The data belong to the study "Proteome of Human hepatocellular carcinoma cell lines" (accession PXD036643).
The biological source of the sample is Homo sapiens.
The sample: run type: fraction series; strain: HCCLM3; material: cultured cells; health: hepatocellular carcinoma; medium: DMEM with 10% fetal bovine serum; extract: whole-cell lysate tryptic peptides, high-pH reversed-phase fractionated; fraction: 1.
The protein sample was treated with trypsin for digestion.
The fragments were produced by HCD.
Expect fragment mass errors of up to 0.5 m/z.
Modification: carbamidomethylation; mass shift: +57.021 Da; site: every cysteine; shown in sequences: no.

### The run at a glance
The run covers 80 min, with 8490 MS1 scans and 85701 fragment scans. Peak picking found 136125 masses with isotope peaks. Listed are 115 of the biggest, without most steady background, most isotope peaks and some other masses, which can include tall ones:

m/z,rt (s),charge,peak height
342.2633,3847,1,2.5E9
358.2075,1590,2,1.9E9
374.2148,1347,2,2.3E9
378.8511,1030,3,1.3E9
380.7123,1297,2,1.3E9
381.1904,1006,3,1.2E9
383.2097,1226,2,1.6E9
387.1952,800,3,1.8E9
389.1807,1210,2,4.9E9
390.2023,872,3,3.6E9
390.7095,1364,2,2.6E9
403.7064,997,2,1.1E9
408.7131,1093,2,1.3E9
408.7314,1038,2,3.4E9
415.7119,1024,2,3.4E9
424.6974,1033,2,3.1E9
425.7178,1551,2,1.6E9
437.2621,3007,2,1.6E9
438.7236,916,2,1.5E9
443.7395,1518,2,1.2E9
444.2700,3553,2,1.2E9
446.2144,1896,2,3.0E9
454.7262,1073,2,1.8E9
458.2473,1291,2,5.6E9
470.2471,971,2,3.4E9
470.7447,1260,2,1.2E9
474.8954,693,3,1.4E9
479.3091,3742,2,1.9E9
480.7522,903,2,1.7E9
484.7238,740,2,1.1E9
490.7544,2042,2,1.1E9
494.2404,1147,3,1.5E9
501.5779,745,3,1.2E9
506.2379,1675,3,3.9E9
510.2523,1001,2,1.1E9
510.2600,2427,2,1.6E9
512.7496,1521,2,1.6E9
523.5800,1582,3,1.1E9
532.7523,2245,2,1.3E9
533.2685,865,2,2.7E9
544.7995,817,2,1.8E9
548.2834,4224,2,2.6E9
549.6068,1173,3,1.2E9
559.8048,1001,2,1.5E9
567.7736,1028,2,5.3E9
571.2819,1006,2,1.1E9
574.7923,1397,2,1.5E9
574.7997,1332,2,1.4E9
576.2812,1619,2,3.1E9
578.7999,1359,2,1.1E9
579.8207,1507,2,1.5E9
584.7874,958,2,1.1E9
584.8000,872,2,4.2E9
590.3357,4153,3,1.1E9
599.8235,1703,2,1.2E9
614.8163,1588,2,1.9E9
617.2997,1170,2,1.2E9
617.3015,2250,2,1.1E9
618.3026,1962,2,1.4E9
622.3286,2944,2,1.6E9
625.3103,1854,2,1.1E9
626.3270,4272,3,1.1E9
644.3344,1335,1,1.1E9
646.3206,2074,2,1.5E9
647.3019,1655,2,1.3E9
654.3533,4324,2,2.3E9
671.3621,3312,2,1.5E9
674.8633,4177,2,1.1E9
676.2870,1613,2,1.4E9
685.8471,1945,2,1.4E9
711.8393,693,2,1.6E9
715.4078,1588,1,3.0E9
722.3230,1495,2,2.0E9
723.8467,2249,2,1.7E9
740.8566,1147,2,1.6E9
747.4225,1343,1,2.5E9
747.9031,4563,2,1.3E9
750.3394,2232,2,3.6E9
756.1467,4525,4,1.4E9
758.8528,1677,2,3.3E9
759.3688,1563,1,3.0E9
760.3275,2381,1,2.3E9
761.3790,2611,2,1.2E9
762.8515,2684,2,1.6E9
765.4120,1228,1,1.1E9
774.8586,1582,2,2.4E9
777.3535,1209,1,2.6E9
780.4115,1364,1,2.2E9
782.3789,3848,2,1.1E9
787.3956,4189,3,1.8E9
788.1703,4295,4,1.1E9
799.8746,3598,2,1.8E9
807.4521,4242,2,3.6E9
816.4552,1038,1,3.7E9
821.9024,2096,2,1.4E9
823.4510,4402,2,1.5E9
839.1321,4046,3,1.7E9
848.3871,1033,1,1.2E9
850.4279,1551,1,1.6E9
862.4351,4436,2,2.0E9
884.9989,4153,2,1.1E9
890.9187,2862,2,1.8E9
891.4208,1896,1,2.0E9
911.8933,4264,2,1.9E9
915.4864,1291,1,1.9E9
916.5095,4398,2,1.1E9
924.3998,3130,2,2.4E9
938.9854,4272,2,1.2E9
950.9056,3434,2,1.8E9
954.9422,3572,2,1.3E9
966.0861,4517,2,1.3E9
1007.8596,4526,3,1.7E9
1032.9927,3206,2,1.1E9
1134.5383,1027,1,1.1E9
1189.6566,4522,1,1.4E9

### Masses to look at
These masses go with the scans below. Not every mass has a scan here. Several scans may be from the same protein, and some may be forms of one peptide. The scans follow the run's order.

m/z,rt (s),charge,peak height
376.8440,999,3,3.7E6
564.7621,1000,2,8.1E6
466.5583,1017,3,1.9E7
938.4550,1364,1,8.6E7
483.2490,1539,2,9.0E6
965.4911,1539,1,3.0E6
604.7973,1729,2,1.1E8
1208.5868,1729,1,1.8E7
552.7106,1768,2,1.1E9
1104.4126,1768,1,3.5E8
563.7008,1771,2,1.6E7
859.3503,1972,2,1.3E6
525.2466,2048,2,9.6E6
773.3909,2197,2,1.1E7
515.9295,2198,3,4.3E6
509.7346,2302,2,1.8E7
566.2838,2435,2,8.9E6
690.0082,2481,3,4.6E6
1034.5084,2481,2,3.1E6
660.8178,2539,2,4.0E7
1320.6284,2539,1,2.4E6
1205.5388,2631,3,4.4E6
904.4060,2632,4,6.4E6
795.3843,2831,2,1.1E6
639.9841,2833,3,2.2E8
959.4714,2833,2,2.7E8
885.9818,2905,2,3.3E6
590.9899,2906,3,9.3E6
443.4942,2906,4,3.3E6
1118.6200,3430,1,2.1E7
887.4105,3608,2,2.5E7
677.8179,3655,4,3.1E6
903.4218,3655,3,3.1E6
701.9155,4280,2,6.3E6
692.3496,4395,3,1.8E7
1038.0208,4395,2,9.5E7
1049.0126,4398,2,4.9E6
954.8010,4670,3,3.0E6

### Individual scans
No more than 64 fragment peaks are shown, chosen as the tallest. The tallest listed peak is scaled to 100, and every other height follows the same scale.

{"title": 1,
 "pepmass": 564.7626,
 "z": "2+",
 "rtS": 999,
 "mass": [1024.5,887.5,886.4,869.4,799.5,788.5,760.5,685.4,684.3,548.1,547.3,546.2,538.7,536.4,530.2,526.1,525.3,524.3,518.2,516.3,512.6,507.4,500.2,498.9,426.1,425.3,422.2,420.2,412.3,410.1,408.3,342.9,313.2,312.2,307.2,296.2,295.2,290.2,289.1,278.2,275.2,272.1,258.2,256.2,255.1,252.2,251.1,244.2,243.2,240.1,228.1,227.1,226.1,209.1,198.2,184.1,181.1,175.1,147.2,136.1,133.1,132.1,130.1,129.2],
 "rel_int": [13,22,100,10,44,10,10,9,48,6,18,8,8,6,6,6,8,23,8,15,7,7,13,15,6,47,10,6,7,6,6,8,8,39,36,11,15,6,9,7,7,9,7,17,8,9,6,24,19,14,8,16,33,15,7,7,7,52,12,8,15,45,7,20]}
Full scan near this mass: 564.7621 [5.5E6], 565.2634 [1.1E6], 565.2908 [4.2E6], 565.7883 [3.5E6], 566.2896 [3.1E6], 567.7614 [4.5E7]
Peak assignments: 886.4 y7, 175.1 y1, 684.3 y5, 425.3 y3, 799.5 y6, 312.2 y2, 226.1 b2-NH3, 524.3 y4, 887.5 y7+i, 243.2 b2, 498.9 y8-H2O^2, 295.2 y2-NH3, 869.4 y7-NH3, 685.4 y5+i, 525.3 y4+i, 342.9 y5^2, 408.3 y3-NH3, 426.1 y3+i
Top hit: NQSDCVLHR (firm, 99%)

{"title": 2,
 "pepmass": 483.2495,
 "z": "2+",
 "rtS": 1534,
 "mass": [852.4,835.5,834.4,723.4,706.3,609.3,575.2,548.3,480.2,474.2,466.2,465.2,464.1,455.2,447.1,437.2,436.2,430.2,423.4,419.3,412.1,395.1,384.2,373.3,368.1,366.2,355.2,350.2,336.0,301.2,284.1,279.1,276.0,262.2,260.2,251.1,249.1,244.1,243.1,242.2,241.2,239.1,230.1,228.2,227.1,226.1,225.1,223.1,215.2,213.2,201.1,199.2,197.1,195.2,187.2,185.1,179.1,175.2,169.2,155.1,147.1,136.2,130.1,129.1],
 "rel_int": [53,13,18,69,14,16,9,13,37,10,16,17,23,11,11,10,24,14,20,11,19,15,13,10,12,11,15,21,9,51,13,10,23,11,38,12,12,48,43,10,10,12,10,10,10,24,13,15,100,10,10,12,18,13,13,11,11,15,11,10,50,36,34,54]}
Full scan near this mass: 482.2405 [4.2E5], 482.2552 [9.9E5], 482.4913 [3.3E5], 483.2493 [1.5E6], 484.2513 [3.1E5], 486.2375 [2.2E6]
Peak assignments: 215.2 a2, 723.4 y6, 129.1 y1-H2O, 852.4 y7, 147.1 y1, 243.1 b2, 260.2 y2, 480.2 y4, 136.2 Imm-Y, 423.4 y3, 834.4 y7-H2O, 609.3 y5, 706.3 b6, 225.1 b2-H2O, 474.2 parent-H2O^2, 242.2 y2-H2O
Top hit: LENEGYIK (firm, 99%)

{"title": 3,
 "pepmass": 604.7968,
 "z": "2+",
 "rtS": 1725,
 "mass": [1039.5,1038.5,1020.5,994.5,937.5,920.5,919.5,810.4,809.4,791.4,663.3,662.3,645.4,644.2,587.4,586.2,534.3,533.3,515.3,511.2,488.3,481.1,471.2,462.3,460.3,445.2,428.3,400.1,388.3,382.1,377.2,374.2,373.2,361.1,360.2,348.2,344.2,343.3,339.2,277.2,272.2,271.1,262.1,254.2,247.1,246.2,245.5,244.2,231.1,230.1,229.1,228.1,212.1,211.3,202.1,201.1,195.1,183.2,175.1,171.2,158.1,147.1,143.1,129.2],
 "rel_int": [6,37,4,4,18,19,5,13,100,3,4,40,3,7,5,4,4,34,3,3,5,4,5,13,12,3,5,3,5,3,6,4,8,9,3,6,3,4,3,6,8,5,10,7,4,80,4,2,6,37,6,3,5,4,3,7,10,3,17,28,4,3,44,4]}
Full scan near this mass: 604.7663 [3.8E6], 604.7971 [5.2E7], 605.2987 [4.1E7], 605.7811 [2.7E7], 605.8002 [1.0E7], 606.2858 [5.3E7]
Peak assignments: 809.4 y7, 246.2 y2, 143.1 a2, 662.3 y6, 1038.5 y9, 533.3 y5, 171.2 b2, 920.5 y8-NH3, 937.5 y8, 175.1 y1, 810.4 y7+i, 462.3 y4, 460.3 y8-H2O^2, 361.1 y3, 272.2 b3, 644.2 y6-H2O, 254.2 b3-H2O, 1039.5 y9+i, 229.1 y2-NH3, 919.5 y8-H2O, 663.3 y6+i, 534.3 y5+i, 1020.5 y9-H2O, 158.1 y1-NH3, 343.3 y3-H2O, 382.1 b4-H2O, 445.2 y4-NH3, 228.1 y2-H2O, 645.4 y6-H2O+i, 791.4 y7-H2O, 515.3 y5-H2O, 244.2 a3
Top hit: AVTQFEATDAR (firm, 99%)

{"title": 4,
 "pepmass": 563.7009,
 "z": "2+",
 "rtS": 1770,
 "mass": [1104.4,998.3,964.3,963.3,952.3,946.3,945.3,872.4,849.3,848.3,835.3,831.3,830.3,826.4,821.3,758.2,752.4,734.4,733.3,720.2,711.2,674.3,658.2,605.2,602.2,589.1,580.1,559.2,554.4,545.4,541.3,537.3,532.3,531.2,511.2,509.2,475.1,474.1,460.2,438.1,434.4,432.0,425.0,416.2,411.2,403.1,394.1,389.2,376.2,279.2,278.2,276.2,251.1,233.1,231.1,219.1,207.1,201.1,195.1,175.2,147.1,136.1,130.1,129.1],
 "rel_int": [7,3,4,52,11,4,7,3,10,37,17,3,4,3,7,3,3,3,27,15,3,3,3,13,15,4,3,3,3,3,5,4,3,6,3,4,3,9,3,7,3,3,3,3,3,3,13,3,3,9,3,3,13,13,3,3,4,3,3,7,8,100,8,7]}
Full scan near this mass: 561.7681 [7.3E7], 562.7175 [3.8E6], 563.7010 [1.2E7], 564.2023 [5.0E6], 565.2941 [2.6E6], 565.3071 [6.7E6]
Peak assignments: 963.3 y8, 848.3 y7, 251.1 a2, 952.3 a8, 849.3 b7, 279.2 b2, 147.1 y1, 130.1 y1-NH3, 129.1 y1-H2O, 945.3 y8-H2O, 821.3 a7, 438.1 y3, 964.3 y8+i, 509.2 y4, 830.3 y7-H2O, 278.2 y2, 711.2 y6
Top hit: YDDMAACMK with a sodium ion in place of a proton (+21.982 Da) (unlocalised) (good, 90%)

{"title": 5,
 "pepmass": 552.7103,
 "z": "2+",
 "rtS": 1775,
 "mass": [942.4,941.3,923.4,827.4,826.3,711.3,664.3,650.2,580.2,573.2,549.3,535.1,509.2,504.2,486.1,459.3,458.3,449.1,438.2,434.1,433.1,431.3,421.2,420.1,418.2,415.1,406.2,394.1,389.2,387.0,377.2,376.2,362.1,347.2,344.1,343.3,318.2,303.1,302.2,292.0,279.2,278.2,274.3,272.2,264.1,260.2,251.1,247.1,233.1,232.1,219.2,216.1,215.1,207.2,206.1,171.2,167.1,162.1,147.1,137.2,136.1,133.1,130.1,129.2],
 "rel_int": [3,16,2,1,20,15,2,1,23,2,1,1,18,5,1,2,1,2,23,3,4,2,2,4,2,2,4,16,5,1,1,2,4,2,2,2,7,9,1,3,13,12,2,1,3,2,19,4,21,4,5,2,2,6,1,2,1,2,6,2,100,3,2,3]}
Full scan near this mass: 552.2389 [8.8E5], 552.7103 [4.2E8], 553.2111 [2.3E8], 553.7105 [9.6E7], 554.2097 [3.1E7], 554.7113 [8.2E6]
Against scan 4, the neutral mass is about 21.98 Da lighter. Recurring here: scan 4's b2, y1, y2, y3, y4 and y6. Shifted by that mass: that scan's y7 to 826.3, y8 to 941.3.
Peak assignments: 580.2 y5, 438.2 y3, 826.3 y7, 251.1 a2, 509.2 y4, 394.1 b3, 941.3 y8, 711.3 y6, 279.2 b2, 278.2 y2, 147.1 y1, 420.1 y3-H2O, 942.4 y8+i, 923.4 y8-H2O, 376.2 b3-H2O, 827.4 y7+i
Top hit: YDDMAACMK (firm, 99%)

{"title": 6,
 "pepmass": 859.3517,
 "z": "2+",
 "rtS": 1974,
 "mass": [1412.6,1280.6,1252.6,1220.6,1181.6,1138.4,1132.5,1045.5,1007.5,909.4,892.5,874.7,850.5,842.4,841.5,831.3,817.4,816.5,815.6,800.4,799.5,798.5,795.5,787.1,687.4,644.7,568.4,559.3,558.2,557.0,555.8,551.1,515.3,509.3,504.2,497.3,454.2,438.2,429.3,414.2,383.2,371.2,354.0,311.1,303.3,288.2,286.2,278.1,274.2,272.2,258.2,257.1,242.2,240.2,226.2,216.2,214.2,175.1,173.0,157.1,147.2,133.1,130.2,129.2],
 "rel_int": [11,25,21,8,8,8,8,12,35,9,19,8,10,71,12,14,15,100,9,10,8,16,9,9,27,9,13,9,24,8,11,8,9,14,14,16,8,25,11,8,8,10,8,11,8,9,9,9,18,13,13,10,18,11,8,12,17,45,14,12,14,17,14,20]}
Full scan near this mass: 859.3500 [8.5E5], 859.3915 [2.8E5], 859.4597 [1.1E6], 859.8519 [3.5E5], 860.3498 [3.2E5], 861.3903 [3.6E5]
Against scan 5, the neutral mass is about 613.28 Da heavier. Recurring here: that scan's y1, y2, y3 and y4. Shifted by that mass: scan 5's b2 to 892.5 (b7 here), b3 to 1007.5 (b8 here).
Peak assignments: 1007.5 b8, 1280.6 b11, 438.2 y3, 1252.6 a11, 129.2 y1-H2O, 892.5 b7, 147.2 y1, 509.3 y4, 258.2 b2, 311.1 b3-H2O, 240.2 b2-H2O, 1412.6 a12, 850.5 parent-H2O^2, 278.1 y2, 1138.4 b9, 1181.6 a10
Top hit: EQAERYDDMAACMK (firm, 99%)

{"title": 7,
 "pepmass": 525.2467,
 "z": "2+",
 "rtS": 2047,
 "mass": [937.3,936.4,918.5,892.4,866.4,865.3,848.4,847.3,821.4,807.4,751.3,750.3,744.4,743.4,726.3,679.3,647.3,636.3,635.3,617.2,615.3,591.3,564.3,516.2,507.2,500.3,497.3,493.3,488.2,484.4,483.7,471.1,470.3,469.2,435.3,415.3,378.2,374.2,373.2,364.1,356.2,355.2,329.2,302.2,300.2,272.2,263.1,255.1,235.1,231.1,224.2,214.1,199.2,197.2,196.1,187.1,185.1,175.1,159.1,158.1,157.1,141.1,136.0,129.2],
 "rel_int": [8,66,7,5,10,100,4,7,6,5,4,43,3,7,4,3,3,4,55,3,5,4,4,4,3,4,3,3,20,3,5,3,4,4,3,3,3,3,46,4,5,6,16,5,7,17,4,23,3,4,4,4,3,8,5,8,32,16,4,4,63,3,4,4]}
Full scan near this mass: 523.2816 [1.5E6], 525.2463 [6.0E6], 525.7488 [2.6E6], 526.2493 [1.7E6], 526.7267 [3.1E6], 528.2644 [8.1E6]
Peak assignments: 865.3 y7, 936.4 y8, 157.1 a2, 635.3 y5, 373.2 y3, 750.3 y6, 185.1 b2, 255.1 y2-NH3, 488.2 y4, 272.2 y2 or a3, 175.1 y1, 866.4 y7+i, 937.3 y8+i, 300.2 b3, 355.2 y3-H2O, 636.3 y5+i, 751.3 y6+i, 415.3 b4, 374.2 y3+i, 617.2 y5-H2O
Top hit: LADDFDTPR (firm, 99%)

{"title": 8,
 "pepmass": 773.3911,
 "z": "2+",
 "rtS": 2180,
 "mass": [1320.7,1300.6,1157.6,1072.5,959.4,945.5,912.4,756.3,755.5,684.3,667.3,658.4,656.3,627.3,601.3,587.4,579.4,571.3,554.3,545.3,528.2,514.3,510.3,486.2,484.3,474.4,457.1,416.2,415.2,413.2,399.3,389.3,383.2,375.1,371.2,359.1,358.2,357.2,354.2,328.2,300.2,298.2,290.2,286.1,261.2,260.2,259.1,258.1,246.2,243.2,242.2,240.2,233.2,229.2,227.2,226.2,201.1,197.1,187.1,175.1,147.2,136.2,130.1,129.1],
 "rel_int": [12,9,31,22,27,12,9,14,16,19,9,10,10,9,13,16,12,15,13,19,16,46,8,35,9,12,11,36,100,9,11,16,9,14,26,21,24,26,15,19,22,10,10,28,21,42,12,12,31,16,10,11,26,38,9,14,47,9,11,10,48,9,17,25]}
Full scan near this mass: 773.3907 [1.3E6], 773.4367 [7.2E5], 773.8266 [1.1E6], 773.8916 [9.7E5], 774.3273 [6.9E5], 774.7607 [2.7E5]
Peak assignments: 147.2 y1, 229.2 y2-NH3, 486.2 b4, 246.2 y2, 1157.6 y10, 959.4 b8, 357.2 y3-H2O, 371.2 b3-H2O, 129.1 y1-H2O, 1072.5 b9, 587.4 y5, 389.3 b3, 226.2 b2, 375.1 y3, 601.3 b5, 1320.7 y11, 579.4 y10^2, 474.4 y4, 945.5 y8, 136.2 Imm-Y, 1300.6 b11
Top hit: KPYPDDENLVEVK (firm, 99%)

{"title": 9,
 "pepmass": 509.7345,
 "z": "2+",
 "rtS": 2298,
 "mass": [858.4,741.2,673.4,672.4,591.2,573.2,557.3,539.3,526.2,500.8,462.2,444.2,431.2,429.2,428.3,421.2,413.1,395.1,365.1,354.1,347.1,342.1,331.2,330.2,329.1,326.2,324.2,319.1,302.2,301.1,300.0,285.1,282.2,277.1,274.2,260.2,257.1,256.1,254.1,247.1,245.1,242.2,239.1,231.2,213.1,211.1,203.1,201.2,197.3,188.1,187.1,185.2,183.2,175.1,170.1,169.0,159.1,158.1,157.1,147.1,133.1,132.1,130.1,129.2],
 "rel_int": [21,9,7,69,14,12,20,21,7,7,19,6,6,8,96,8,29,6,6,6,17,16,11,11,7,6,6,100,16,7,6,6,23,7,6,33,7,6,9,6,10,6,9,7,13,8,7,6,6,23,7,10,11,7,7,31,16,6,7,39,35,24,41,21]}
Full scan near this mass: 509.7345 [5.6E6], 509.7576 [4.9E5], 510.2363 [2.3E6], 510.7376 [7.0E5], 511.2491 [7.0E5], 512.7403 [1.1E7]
Peak assignments: 319.1 a2, 428.3 y4, 672.4 y6, 130.1 y1-NH3, 147.1 y1, 133.1 a1, 260.2 y2, 129.2 y1-H2O, 539.3 y5-H2O, 858.4 y7, 557.3 y5, 462.2 b3, 347.1 b2, 159.1 Imm-W, 591.2 b4, 573.2 b4-H2O, 331.2 y3, 741.2 b6-H2O, 429.2 y4+i, 329.1 b2-H2O, 500.8 parent-H2O^2, 673.4 y6+i, 242.2 y2-H2O, 444.2 b3-H2O
Top hit: CWDEPAIK (firm, 99%)

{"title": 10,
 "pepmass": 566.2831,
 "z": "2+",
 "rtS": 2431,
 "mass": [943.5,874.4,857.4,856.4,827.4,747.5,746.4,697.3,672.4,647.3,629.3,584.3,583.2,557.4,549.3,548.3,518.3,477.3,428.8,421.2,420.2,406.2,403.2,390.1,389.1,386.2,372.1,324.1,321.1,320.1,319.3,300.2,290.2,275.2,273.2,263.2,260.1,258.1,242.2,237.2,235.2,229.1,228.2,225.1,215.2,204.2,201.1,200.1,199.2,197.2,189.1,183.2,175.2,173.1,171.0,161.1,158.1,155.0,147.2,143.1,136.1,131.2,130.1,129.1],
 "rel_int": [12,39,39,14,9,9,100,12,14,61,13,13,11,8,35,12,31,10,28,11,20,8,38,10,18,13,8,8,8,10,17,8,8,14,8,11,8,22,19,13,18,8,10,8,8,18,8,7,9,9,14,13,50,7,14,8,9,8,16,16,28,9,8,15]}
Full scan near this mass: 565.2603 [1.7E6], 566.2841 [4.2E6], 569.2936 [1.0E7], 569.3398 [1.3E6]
Peak assignments: 746.4 y6, 647.3 y5, 175.2 y1, 874.4 y7, 857.4 y7-NH3, 403.2 y3, 518.3 y4, 258.1 b3, 856.4 y7-H2O, 386.2 b4, 629.3 y5-H2O, 747.5 y6+i, 158.1 y1-NH3, 290.2 y2, 557.4 parent-H2O^2, 324.1 y5^2
Top hit: SGLQVEDLDR (firm, 98%)

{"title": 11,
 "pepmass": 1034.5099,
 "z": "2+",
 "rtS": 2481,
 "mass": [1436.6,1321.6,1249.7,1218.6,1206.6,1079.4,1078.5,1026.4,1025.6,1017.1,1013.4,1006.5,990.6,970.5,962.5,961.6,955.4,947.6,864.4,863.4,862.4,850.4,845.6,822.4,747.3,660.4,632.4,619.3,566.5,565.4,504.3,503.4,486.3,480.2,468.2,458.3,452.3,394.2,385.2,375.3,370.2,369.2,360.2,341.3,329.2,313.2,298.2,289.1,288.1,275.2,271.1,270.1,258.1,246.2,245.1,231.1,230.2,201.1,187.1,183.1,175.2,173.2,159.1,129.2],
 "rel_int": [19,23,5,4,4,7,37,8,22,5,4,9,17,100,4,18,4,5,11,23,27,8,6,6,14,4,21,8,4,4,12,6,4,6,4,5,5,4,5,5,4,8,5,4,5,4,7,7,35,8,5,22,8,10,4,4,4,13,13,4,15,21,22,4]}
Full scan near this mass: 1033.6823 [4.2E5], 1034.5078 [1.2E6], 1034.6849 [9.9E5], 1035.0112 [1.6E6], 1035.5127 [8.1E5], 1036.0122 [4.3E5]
Peak assignments: 1078.5 b9, 862.4 y7, 1321.6 b11, 1025.6 parent-H2O^2, 173.2 a2, 632.4 y5, 1436.6 b12, 961.6 b16^2, 990.6 y8, 747.3 y6, 201.1 b2, 850.4 b7, 1079.4 b9+i, 503.4 y4, 822.4 a7, 480.2 b4, 452.3 a4, 329.2 b3, 486.3 y4-NH3, 1218.6 y10, 1206.6 b10, 129.2 y1-H2O, 183.1 b2-H2O, 565.4 a5
Top hit: SIQEIQELDKDDESLRK, carrying a sodium ion in place of a proton (+21.982 Da) at an undetermined site (good, 90%)

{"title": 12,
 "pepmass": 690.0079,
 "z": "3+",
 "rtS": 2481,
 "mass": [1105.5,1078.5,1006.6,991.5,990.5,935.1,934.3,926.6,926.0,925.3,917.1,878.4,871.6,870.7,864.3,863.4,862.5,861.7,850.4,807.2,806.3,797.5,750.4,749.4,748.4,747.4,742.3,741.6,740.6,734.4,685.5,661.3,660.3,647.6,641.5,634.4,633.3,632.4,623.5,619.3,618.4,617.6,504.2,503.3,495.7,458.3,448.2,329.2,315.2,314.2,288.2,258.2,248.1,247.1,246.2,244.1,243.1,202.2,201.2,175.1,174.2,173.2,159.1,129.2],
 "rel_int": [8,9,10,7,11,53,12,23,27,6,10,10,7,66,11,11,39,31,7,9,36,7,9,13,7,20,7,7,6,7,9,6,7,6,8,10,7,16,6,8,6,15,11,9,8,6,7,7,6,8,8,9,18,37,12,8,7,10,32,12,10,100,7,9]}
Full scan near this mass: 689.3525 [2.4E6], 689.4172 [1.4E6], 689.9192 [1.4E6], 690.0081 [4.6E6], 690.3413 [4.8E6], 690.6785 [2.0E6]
Same neutral mass as scan 11, in a different charge state and at about the same time. A modification may sit on another residue here, which would move the fragments between the two sites. Recurring here: that scan's b3, b7, b9, y4, y5, y6, y7 and y8.
Peak assignments: 173.2 a2, 870.7 y14^2, 862.5 y7, 806.3 y13^2, 201.2 b2, 861.7 y14-H2O^2, 747.4 y6, 632.4 y5, 749.4 y12^2, 934.3 y15^2, 863.4 y7+i, 990.5 y8, 129.2 y1-H2O, 685.5 y11^2, 1078.5 b9, 503.3 y4, 1105.5 y9, 641.5 b16^3, 495.7 y8^2, 633.3 y5+i, 329.2 b3, 991.5 y8+i, 748.4 y6+i, 850.4 b7, 458.3 b4
Top hit: SIQEIQELDKDDESLRK with a sodium ion in place of a proton (+21.982 Da) (unlocalised) (good, 90%)

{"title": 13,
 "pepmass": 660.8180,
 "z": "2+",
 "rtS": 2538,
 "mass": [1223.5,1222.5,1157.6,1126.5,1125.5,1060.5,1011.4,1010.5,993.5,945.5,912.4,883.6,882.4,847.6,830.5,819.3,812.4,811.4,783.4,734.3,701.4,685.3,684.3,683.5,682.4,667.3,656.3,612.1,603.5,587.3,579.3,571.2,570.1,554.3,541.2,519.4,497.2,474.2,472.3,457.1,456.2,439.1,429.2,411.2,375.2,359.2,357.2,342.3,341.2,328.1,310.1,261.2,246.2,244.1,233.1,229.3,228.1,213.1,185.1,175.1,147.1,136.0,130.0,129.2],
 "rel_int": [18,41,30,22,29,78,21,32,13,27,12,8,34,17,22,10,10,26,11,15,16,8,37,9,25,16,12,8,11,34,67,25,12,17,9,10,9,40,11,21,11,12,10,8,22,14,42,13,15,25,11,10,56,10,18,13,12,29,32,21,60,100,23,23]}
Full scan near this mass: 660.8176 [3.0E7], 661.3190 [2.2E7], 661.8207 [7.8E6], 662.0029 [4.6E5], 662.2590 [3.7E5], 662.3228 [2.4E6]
Relative to scan 8, this peptide measures about 225.15 Da lighter. Shared peaks include that scan's y1, y2, y3, y4, y5, y8, y10 and y10^2. Moved by the same mass: scan 8's b4 to 261.2 (b2 here), b8 to 734.3 (b6 here).
Peak assignments: 1060.5 y9, 579.3 y10^2, 147.1 y1, 246.2 y2, 357.2 y3-H2O, 474.2 y4, 587.3 y5, 1157.6 y10, 945.5 y8, 130.0 y1-NH3, 129.2 y1-H2O, 375.2 y3, 830.5 y7, 233.1 a2, 701.4 y6, 734.3 b6, 228.1 y2-H2O, 456.2 y4-H2O, 261.2 b2, 819.3 a7
Top hit: YPDDENLVEVK (firm, 99%)

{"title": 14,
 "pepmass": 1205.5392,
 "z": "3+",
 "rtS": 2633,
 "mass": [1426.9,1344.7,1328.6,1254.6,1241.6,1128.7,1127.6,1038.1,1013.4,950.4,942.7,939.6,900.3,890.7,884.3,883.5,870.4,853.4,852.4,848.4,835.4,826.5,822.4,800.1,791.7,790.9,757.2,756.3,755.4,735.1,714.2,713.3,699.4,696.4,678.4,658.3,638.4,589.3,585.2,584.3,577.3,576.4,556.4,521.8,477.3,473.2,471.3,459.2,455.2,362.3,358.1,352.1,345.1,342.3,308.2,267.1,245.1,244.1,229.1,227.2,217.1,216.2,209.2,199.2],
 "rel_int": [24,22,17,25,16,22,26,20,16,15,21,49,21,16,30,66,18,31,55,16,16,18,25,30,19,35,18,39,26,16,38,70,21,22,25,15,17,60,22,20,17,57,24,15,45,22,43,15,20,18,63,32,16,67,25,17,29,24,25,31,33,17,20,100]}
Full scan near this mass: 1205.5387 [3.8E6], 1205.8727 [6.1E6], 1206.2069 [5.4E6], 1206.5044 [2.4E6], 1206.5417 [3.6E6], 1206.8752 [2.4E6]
Peak assignments: 199.2 a2, 713.3 y6, 342.3 b3, 883.5 y8, 576.4 y5, 477.3 y4, 471.3 b4, 756.3 b13^2, 714.2 y6+i, 790.9 y21^3, 227.2 b2, 800.1 b14^2, 884.3 y8+i, 1127.6 y10, 556.4 a5, 696.4 y6-NH3, 1128.7 y10+i, 699.4 b6, 942.7 b8, 584.3 b5, 209.2 b2-H2O, 826.5 y7, 362.3 y3, 577.3 y5+i, 459.2 y4-H2O
Top hit: ILDELDKDDSTHESLSQESESEEDGIHVDSQK (firm, 99%)

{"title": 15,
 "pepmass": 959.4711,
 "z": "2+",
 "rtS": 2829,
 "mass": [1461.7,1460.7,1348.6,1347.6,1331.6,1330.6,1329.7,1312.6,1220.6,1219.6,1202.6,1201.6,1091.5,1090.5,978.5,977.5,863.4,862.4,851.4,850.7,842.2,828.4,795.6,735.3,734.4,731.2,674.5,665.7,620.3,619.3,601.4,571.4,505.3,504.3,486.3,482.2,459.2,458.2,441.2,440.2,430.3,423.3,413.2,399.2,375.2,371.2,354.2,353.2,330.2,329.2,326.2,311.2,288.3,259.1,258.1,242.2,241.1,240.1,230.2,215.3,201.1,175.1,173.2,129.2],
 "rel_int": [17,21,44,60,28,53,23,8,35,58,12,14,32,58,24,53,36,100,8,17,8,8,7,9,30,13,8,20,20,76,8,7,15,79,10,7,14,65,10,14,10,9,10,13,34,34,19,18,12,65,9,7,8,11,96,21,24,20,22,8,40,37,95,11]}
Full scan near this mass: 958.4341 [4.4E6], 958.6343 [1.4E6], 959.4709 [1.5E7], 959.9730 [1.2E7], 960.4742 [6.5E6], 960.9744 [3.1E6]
Against scan 12, this peptide measures about 150.07 Da lighter. Recurring here: that scan's b2, b3 and b4. Moved by the same mass, divided by the ion's charge: scan 12's y12^2 to 674.5 (y11^2 here), y13^2 to 731.2 (y12^2 here), y14^2 to 795.6 (y13^2 here).
Peak assignments: 862.4 y7, 173.2 a2, 504.3 y4, 619.3 y5, 458.2 b4, 329.2 b3, 1347.6 y11, 1219.6 y10, 1090.5 y9, 977.5 y8, 1330.6 y11-NH3, 1348.6 y11+i, 201.1 b2, 175.1 y1, 863.4 y7+i, 1220.6 y10+i, 375.2 y3, 1091.5 y9+i, 734.4 y6, 1331.6 y11-NH3+i, 978.5 y8+i, 1329.7 y11-H2O, 1460.7 y12, 620.3 y5+i, 1461.7 y12+i, 505.3 y4+i, 440.2 b4-H2O, 1201.6 y10-H2O, 459.2 b4+i, 731.2 y12^2, 486.3 y4-H2O, 430.3 a4, 735.3 y6+i, 288.3 y2, 674.5 y11^2, 828.4 b7, 571.4 b5, 795.6 y13^2, 311.2 b3-H2O
Top hit: SIQEIQELDKDDESLR (firm, 99%)

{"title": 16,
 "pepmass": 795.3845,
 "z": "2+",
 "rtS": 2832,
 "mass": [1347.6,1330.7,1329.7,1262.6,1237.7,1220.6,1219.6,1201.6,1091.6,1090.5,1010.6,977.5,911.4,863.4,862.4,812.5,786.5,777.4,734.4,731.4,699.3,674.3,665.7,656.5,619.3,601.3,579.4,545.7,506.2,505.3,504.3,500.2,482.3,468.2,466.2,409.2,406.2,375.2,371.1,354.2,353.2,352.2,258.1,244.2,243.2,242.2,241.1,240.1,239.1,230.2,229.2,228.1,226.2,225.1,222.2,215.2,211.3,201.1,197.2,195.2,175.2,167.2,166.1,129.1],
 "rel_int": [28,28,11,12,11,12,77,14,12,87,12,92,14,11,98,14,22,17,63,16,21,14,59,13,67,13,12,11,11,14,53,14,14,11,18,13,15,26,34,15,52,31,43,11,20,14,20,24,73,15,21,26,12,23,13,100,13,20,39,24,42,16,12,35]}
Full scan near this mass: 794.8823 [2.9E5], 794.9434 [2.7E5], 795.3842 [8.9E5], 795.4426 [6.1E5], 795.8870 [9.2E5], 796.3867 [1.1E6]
Compared with scan 15, the neutral mass is about 328.17 Da lighter. Recurring here: scan 15's y5, y6, y7, y8, y9, y10, y11 and y11^2. Moved by the same mass: scan 15's b5 to 243.2 (b2 here), b7 to 500.2 (b4 here).
Peak assignments: 215.2 a2, 862.4 y7, 977.5 y8, 1090.5 y9, 1219.6 y10, 619.3 y5, 734.4 y6, 504.3 y4, 353.2 b3-H2O, 175.2 y1, 371.1 b3, 1347.6 y11, 375.2 y3, 225.1 b2-H2O, 786.5 parent-H2O^2, 243.2 b2, 500.2 b4, 1201.6 y10-H2O, 482.3 b4-H2O, 674.3 y11^2, 505.3 y4+i, 601.3 y5-H2O or y10-H2O^2, 1091.6 y9+i, 1220.6 y10+i, 545.7 y9^2, 863.4 y7+i
Top hit: EIQELDKDDESLR (firm, 99%)

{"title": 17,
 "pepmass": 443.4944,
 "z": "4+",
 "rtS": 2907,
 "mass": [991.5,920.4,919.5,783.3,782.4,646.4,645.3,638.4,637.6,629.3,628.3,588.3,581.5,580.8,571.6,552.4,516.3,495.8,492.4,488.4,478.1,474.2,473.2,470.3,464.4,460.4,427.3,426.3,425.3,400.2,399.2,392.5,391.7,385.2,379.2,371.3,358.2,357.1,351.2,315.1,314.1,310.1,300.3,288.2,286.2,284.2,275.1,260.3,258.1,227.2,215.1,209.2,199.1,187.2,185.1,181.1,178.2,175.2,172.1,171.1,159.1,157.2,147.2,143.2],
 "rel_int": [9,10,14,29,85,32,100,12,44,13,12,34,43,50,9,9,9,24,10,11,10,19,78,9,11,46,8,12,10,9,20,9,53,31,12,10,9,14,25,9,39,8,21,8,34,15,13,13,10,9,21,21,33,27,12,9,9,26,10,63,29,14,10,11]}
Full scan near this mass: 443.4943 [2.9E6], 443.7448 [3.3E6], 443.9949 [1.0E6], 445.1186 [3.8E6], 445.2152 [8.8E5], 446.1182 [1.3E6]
Peak assignments: 645.3 y6, 782.4 y7, 473.2 y4, 171.1 a2, 391.7 b8^2 or y7^2, 580.8 y11^2, 460.4 y8^2, 637.6 y12^2, 314.1 b3, 286.2 a3, 588.3 y5, 199.1 b2, 646.4 y6+i, 385.2 b4, 783.3 y7+i, 175.2 y1, 495.8 y9^2 or b10^2, 399.2 y3-NH3, 474.2 y4+i, 919.5 y8, 920.4 y8+i, 181.1 b2-H2O, 552.4 y10^2, 470.3 a5, 288.2 y2
Top hit: VVDAILGLAHHGN(deam)GQLR (good, 90%) / VVDAILGLAHHGNGQ(deam)LR (speculative, 5%)

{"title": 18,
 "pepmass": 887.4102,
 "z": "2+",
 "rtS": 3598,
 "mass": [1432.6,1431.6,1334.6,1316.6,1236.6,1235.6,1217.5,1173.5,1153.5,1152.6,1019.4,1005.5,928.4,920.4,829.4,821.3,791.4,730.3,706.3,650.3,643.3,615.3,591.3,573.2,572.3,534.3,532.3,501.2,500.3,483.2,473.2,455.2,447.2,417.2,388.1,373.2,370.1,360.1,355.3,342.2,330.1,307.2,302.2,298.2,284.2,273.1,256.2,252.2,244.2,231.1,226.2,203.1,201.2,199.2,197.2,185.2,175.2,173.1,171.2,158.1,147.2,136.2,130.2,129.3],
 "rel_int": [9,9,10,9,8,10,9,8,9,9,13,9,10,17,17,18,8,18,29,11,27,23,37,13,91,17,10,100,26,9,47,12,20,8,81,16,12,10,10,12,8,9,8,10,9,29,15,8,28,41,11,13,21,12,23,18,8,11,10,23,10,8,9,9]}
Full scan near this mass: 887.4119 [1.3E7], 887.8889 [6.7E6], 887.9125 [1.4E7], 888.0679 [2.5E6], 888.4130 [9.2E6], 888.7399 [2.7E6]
Peak assignments: none
Top hit: none found

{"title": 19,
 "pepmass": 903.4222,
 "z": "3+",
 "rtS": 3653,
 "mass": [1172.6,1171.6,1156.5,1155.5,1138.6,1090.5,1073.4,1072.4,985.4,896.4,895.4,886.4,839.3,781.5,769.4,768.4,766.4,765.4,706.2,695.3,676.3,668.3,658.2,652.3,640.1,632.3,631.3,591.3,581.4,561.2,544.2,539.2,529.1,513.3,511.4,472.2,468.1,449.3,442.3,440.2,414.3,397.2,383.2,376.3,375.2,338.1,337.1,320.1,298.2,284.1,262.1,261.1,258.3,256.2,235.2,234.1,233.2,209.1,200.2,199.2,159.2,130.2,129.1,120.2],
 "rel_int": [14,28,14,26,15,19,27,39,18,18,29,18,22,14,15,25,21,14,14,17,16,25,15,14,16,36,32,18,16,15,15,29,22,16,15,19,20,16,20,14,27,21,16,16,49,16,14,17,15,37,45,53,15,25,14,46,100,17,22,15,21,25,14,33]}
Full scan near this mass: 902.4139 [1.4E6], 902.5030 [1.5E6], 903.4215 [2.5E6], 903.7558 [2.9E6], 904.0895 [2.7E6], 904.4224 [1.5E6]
Peak assignments: 233.2 a2, 261.1 b2, 375.2 b3, 234.1 y2, 1072.4 y9, 120.2 Imm-F, 631.3 y5, 1171.6 y10, 1073.4 y9+i, 1155.5 b10, 768.4 y6, 397.2 y3, 159.2 Imm-W, 985.4 y8, 376.3 b3+i, 199.2 y3^2, 1138.6 b10-NH3, 544.2 y4, 1172.6 y10+i
Top hit: LFNISDQHAEPWVVSGCHSFYSK (firm, 99%)

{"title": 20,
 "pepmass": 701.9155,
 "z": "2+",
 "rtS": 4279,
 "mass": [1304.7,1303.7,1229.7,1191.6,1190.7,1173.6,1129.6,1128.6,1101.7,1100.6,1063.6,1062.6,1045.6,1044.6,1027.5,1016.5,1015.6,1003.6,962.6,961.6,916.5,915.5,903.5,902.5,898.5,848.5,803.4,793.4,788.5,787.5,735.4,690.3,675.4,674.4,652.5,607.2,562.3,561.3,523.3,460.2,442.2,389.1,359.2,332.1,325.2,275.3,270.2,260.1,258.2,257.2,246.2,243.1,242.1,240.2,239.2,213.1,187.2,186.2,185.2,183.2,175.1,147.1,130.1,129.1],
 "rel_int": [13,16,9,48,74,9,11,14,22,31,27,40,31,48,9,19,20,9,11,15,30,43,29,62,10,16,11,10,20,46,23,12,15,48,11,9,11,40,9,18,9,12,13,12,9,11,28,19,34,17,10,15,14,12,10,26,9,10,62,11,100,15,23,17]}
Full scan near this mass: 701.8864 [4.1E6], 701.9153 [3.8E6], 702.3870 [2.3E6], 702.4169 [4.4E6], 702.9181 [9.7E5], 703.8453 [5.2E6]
Peak assignments: 1190.7 y11, 902.5 b9, 185.2 a2, 1191.6 y11+i, 1062.6 y9, 258.2 y2-NH3, 903.5 b9+i, 270.2 b3, 1063.6 y9+i, 213.1 b2, 130.1 y1-NH3, 735.4 y6, 1015.6 b10, 257.2 y2-H2O, 848.5 y7, 1303.7 y12, 961.6 y8, 147.1 y1, 242.1 a3, 1128.6 b11, 1304.7 y12+i, 962.6 y8+i, 1129.6 b11+i, 652.5 y12^2, 275.3 y2, 442.2 b5, 1173.6 y11-NH3
Top hit: VLGATLLPDLIQK, carrying a sodium ion in place of a proton (+21.982 Da) at an undetermined site (good, 90%)

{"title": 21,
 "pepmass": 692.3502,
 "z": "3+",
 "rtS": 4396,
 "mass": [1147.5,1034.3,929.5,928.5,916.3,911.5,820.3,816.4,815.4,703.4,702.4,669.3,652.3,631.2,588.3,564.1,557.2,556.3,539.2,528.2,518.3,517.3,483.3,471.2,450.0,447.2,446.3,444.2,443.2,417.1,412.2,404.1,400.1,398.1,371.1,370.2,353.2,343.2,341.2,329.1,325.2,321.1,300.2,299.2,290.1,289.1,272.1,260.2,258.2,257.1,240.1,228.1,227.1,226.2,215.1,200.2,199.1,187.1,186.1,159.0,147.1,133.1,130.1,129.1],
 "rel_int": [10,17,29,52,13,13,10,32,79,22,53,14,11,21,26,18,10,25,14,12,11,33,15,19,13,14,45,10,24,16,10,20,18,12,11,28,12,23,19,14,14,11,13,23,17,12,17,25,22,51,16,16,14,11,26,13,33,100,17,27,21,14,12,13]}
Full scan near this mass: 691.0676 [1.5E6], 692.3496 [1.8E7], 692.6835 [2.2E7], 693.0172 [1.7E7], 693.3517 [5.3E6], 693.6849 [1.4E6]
Peak assignments: 187.1 a2, 815.4 y7, 702.4 y6, 928.5 y8, 446.3 y3, 517.3 y4, 816.4 y7+i, 929.5 y8+i, 159.0 Imm-W, 588.3 y5, 215.1 b2, 260.2 y2, 343.2 b3, 703.4 y6+i, 147.1 y1, 631.2 b5, 471.2 b4, 1034.3 b8, 447.2 y3+i, 911.5 y8-NH3, 518.3 y4+i, 1147.5 b9
Top hit: TIQQCCENILLNAAWLK (firm, 99%)

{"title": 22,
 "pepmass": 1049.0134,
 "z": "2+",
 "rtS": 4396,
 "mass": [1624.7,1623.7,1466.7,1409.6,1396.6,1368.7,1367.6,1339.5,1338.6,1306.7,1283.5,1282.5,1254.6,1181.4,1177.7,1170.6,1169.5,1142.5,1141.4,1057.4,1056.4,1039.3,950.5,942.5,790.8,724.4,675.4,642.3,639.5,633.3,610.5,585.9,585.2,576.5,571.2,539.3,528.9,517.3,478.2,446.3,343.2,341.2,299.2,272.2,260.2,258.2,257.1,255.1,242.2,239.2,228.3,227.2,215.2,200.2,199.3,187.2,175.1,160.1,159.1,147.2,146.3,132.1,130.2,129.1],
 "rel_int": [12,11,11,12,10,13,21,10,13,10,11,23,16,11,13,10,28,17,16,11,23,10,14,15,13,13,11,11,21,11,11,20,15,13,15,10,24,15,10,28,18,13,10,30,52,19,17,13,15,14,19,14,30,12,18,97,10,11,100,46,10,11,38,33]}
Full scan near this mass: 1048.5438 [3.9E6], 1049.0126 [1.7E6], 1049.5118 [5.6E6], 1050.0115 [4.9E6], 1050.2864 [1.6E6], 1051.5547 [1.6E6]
Compared with scan 21, this peptide measures about 21.98 Da heavier. The peaks in common include scan 21's b2, b3, y1, y2, y3 and y4. Moved by the same mass: that scan's b8 to 1056.4, b9 to 1169.5.
Peak assignments: 159.1 Imm-W, 187.2 a2, 260.2 y2, 147.2 y1, 130.2 y1-NH3, 129.1 y1-H2O, 215.2 b2, 446.3 y3, 1169.5 b9, 1056.4 b8, 1282.5 b10, 1367.6 a11, 343.2 b3, 1254.6 a10, 1141.4 a9, 517.3 y4, 242.2 y2-H2O, 1057.4 b8+i, 1466.7 y12, 1283.5 b10+i, 1039.3 b8-NH3, 1170.6 b9+i, 1306.7 y11
Top hit: TIQQCCENILLNAAWLK with a sodium ion in place of a proton (+21.982 Da); the site is not settled (good, 90%)

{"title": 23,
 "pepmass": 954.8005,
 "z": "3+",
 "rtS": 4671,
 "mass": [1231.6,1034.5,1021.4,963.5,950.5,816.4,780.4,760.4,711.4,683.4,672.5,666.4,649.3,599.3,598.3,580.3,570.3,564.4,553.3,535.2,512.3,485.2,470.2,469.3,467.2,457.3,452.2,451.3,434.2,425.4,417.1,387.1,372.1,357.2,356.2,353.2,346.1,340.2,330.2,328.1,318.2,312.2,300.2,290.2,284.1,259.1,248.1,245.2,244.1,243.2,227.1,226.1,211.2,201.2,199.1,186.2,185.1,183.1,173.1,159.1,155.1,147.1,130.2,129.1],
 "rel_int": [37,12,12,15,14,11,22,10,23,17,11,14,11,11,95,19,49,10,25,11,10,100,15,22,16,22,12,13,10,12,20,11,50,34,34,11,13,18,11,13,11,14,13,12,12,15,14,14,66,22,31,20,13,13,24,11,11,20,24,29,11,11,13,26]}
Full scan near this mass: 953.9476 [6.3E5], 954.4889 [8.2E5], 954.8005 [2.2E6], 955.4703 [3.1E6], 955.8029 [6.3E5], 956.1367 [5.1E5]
Peak assignments: 1231.6 y11, 159.1 Imm-W, 129.1 y1-H2O, 173.1 b2, 780.4 y6, 417.1 b4, 248.1 y2, 950.5 y8, 1021.4 y9, 284.1 b3-H2O, 147.1 y1, 816.4 b15^2 or y22^3, 649.3 y5, 535.2 y4, 155.1 b2-H2O, 434.2 y3, 512.3 b5-H2O
Top hit: ATEDLWESLENASGKPIAAVMNTWTK (good, 90%)

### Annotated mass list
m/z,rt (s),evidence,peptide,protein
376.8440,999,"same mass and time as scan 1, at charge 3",NQSDCVLHR,ANAPC7
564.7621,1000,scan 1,NQSDCVLHR,ANAPC7
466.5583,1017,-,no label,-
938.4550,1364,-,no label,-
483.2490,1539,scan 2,LENEGYIK,PPP4R3A (or a close relative)
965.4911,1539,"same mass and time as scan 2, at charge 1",LENEGYIK,PPP4R3A (or a close relative)
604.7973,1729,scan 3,AVTQFEATDAR,NPEPPS (or a close relative)
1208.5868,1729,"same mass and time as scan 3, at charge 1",AVTQFEATDAR,NPEPPS (or a close relative)
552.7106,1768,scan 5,YDDMAACMK,YWHAZ
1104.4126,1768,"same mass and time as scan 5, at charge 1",YDDMAACMK,YWHAZ
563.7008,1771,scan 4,"YDDMAACMK plus a sodium ion in place of a proton (+21.982 Da), site not determined",YWHAZ
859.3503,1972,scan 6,EQAERYDDMAACMK,YWHAZ
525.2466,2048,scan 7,LADDFDTPR,CARS2
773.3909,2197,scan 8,KPYPDDENLVEVK,NPEPPS (or a close relative)
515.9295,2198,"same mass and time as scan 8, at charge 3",KPYPDDENLVEVK,NPEPPS (or a close relative)
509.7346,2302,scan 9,CWDEPAIK,NPEPPS
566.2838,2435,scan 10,SGLQVEDLDR,FPGS
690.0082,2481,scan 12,"SIQEIQELDKDDESLRK plus a sodium ion in place of a proton (+21.982 Da), site not determined",ARHGDIA
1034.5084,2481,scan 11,SIQEIQELDKDDESLRK with a sodium ion in place of a proton (+21.982 Da); the site is not settled,ARHGDIA
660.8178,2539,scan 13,YPDDENLVEVK,NPEPPS (or a close relative)
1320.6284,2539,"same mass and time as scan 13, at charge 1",YPDDENLVEVK,NPEPPS (or a close relative)
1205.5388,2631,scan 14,ILDELDKDDSTHESLSQESESEEDGIHVDSQK,RPAP3
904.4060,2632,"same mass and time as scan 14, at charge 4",ILDELDKDDSTHESLSQESESEEDGIHVDSQK,RPAP3
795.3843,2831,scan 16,EIQELDKDDESLR,ARHGDIA
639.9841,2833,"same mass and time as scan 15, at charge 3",SIQEIQELDKDDESLR,ARHGDIA
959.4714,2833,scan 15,SIQEIQELDKDDESLR,ARHGDIA
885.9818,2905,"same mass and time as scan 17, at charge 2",VVDAILGLAHHGN(deam)GQLR (site uncertain),CARS2
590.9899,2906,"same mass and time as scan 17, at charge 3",VVDAILGLAHHGN(deam)GQLR (site uncertain),CARS2
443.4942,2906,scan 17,VVDAILGLAHHGN(deam)GQLR (site uncertain),CARS2
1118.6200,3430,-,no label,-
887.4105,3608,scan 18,no label,-
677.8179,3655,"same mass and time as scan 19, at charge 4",LFNISDQHAEPWVVSGCHSFYSK,ANAPC7
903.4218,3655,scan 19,LFNISDQHAEPWVVSGCHSFYSK,ANAPC7
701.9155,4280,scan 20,VLGATLLPDLIQK + a sodium ion in place of a proton (+21.982 Da) (site open),NPEPPS
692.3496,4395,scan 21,TIQQCCENILLNAAWLK,NPEPPS
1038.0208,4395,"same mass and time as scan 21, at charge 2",TIQQCCENILLNAAWLK,NPEPPS
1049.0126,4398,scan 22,"TIQQCCENILLNAAWLK, carrying a sodium ion in place of a proton (+21.982 Da) at an undetermined site",NPEPPS
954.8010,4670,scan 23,ATEDLWESLENASGKPIAAVMNTWTK,NPEPPS

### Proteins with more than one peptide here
- Scans 1 and 19: 2 peptides of Anaphase-promoting complex subunit 7 (ANAPC7, Q9UJX3). These scans cover residues 297-319 and 471-479 of its 565 residues.
- Scans 3, 8, 9, 13, 20, 21, 22 and 23: 7 peptides of Puromycin-sensitive aminopeptidase (NPEPPS, P55786). These scans cover residues 175-185, 190-197, 222-234, 474-499, 782-794 and 883-899 of its 919 residues. 3 of the peptides could also come from a close relative.
- Scans 4, 5 and 6: 2 peptides of 14-3-3 protein zeta/delta (YWHAZ, P63104). These scans cover residues 14-27 of its 245 residues.
- Scans 7 and 17: 2 peptides of Probable cysteine--tRNA ligase, mitochondrial (CARS2, Q9HA77). These scans cover residues 410-435 of its 564 residues.
- Scans 11, 12, 15 and 16: 3 peptides of Rho GDP-dissociation inhibitor 1 (ARHGDIA, P52565). These scans cover residues 34-50 of its 204 residues.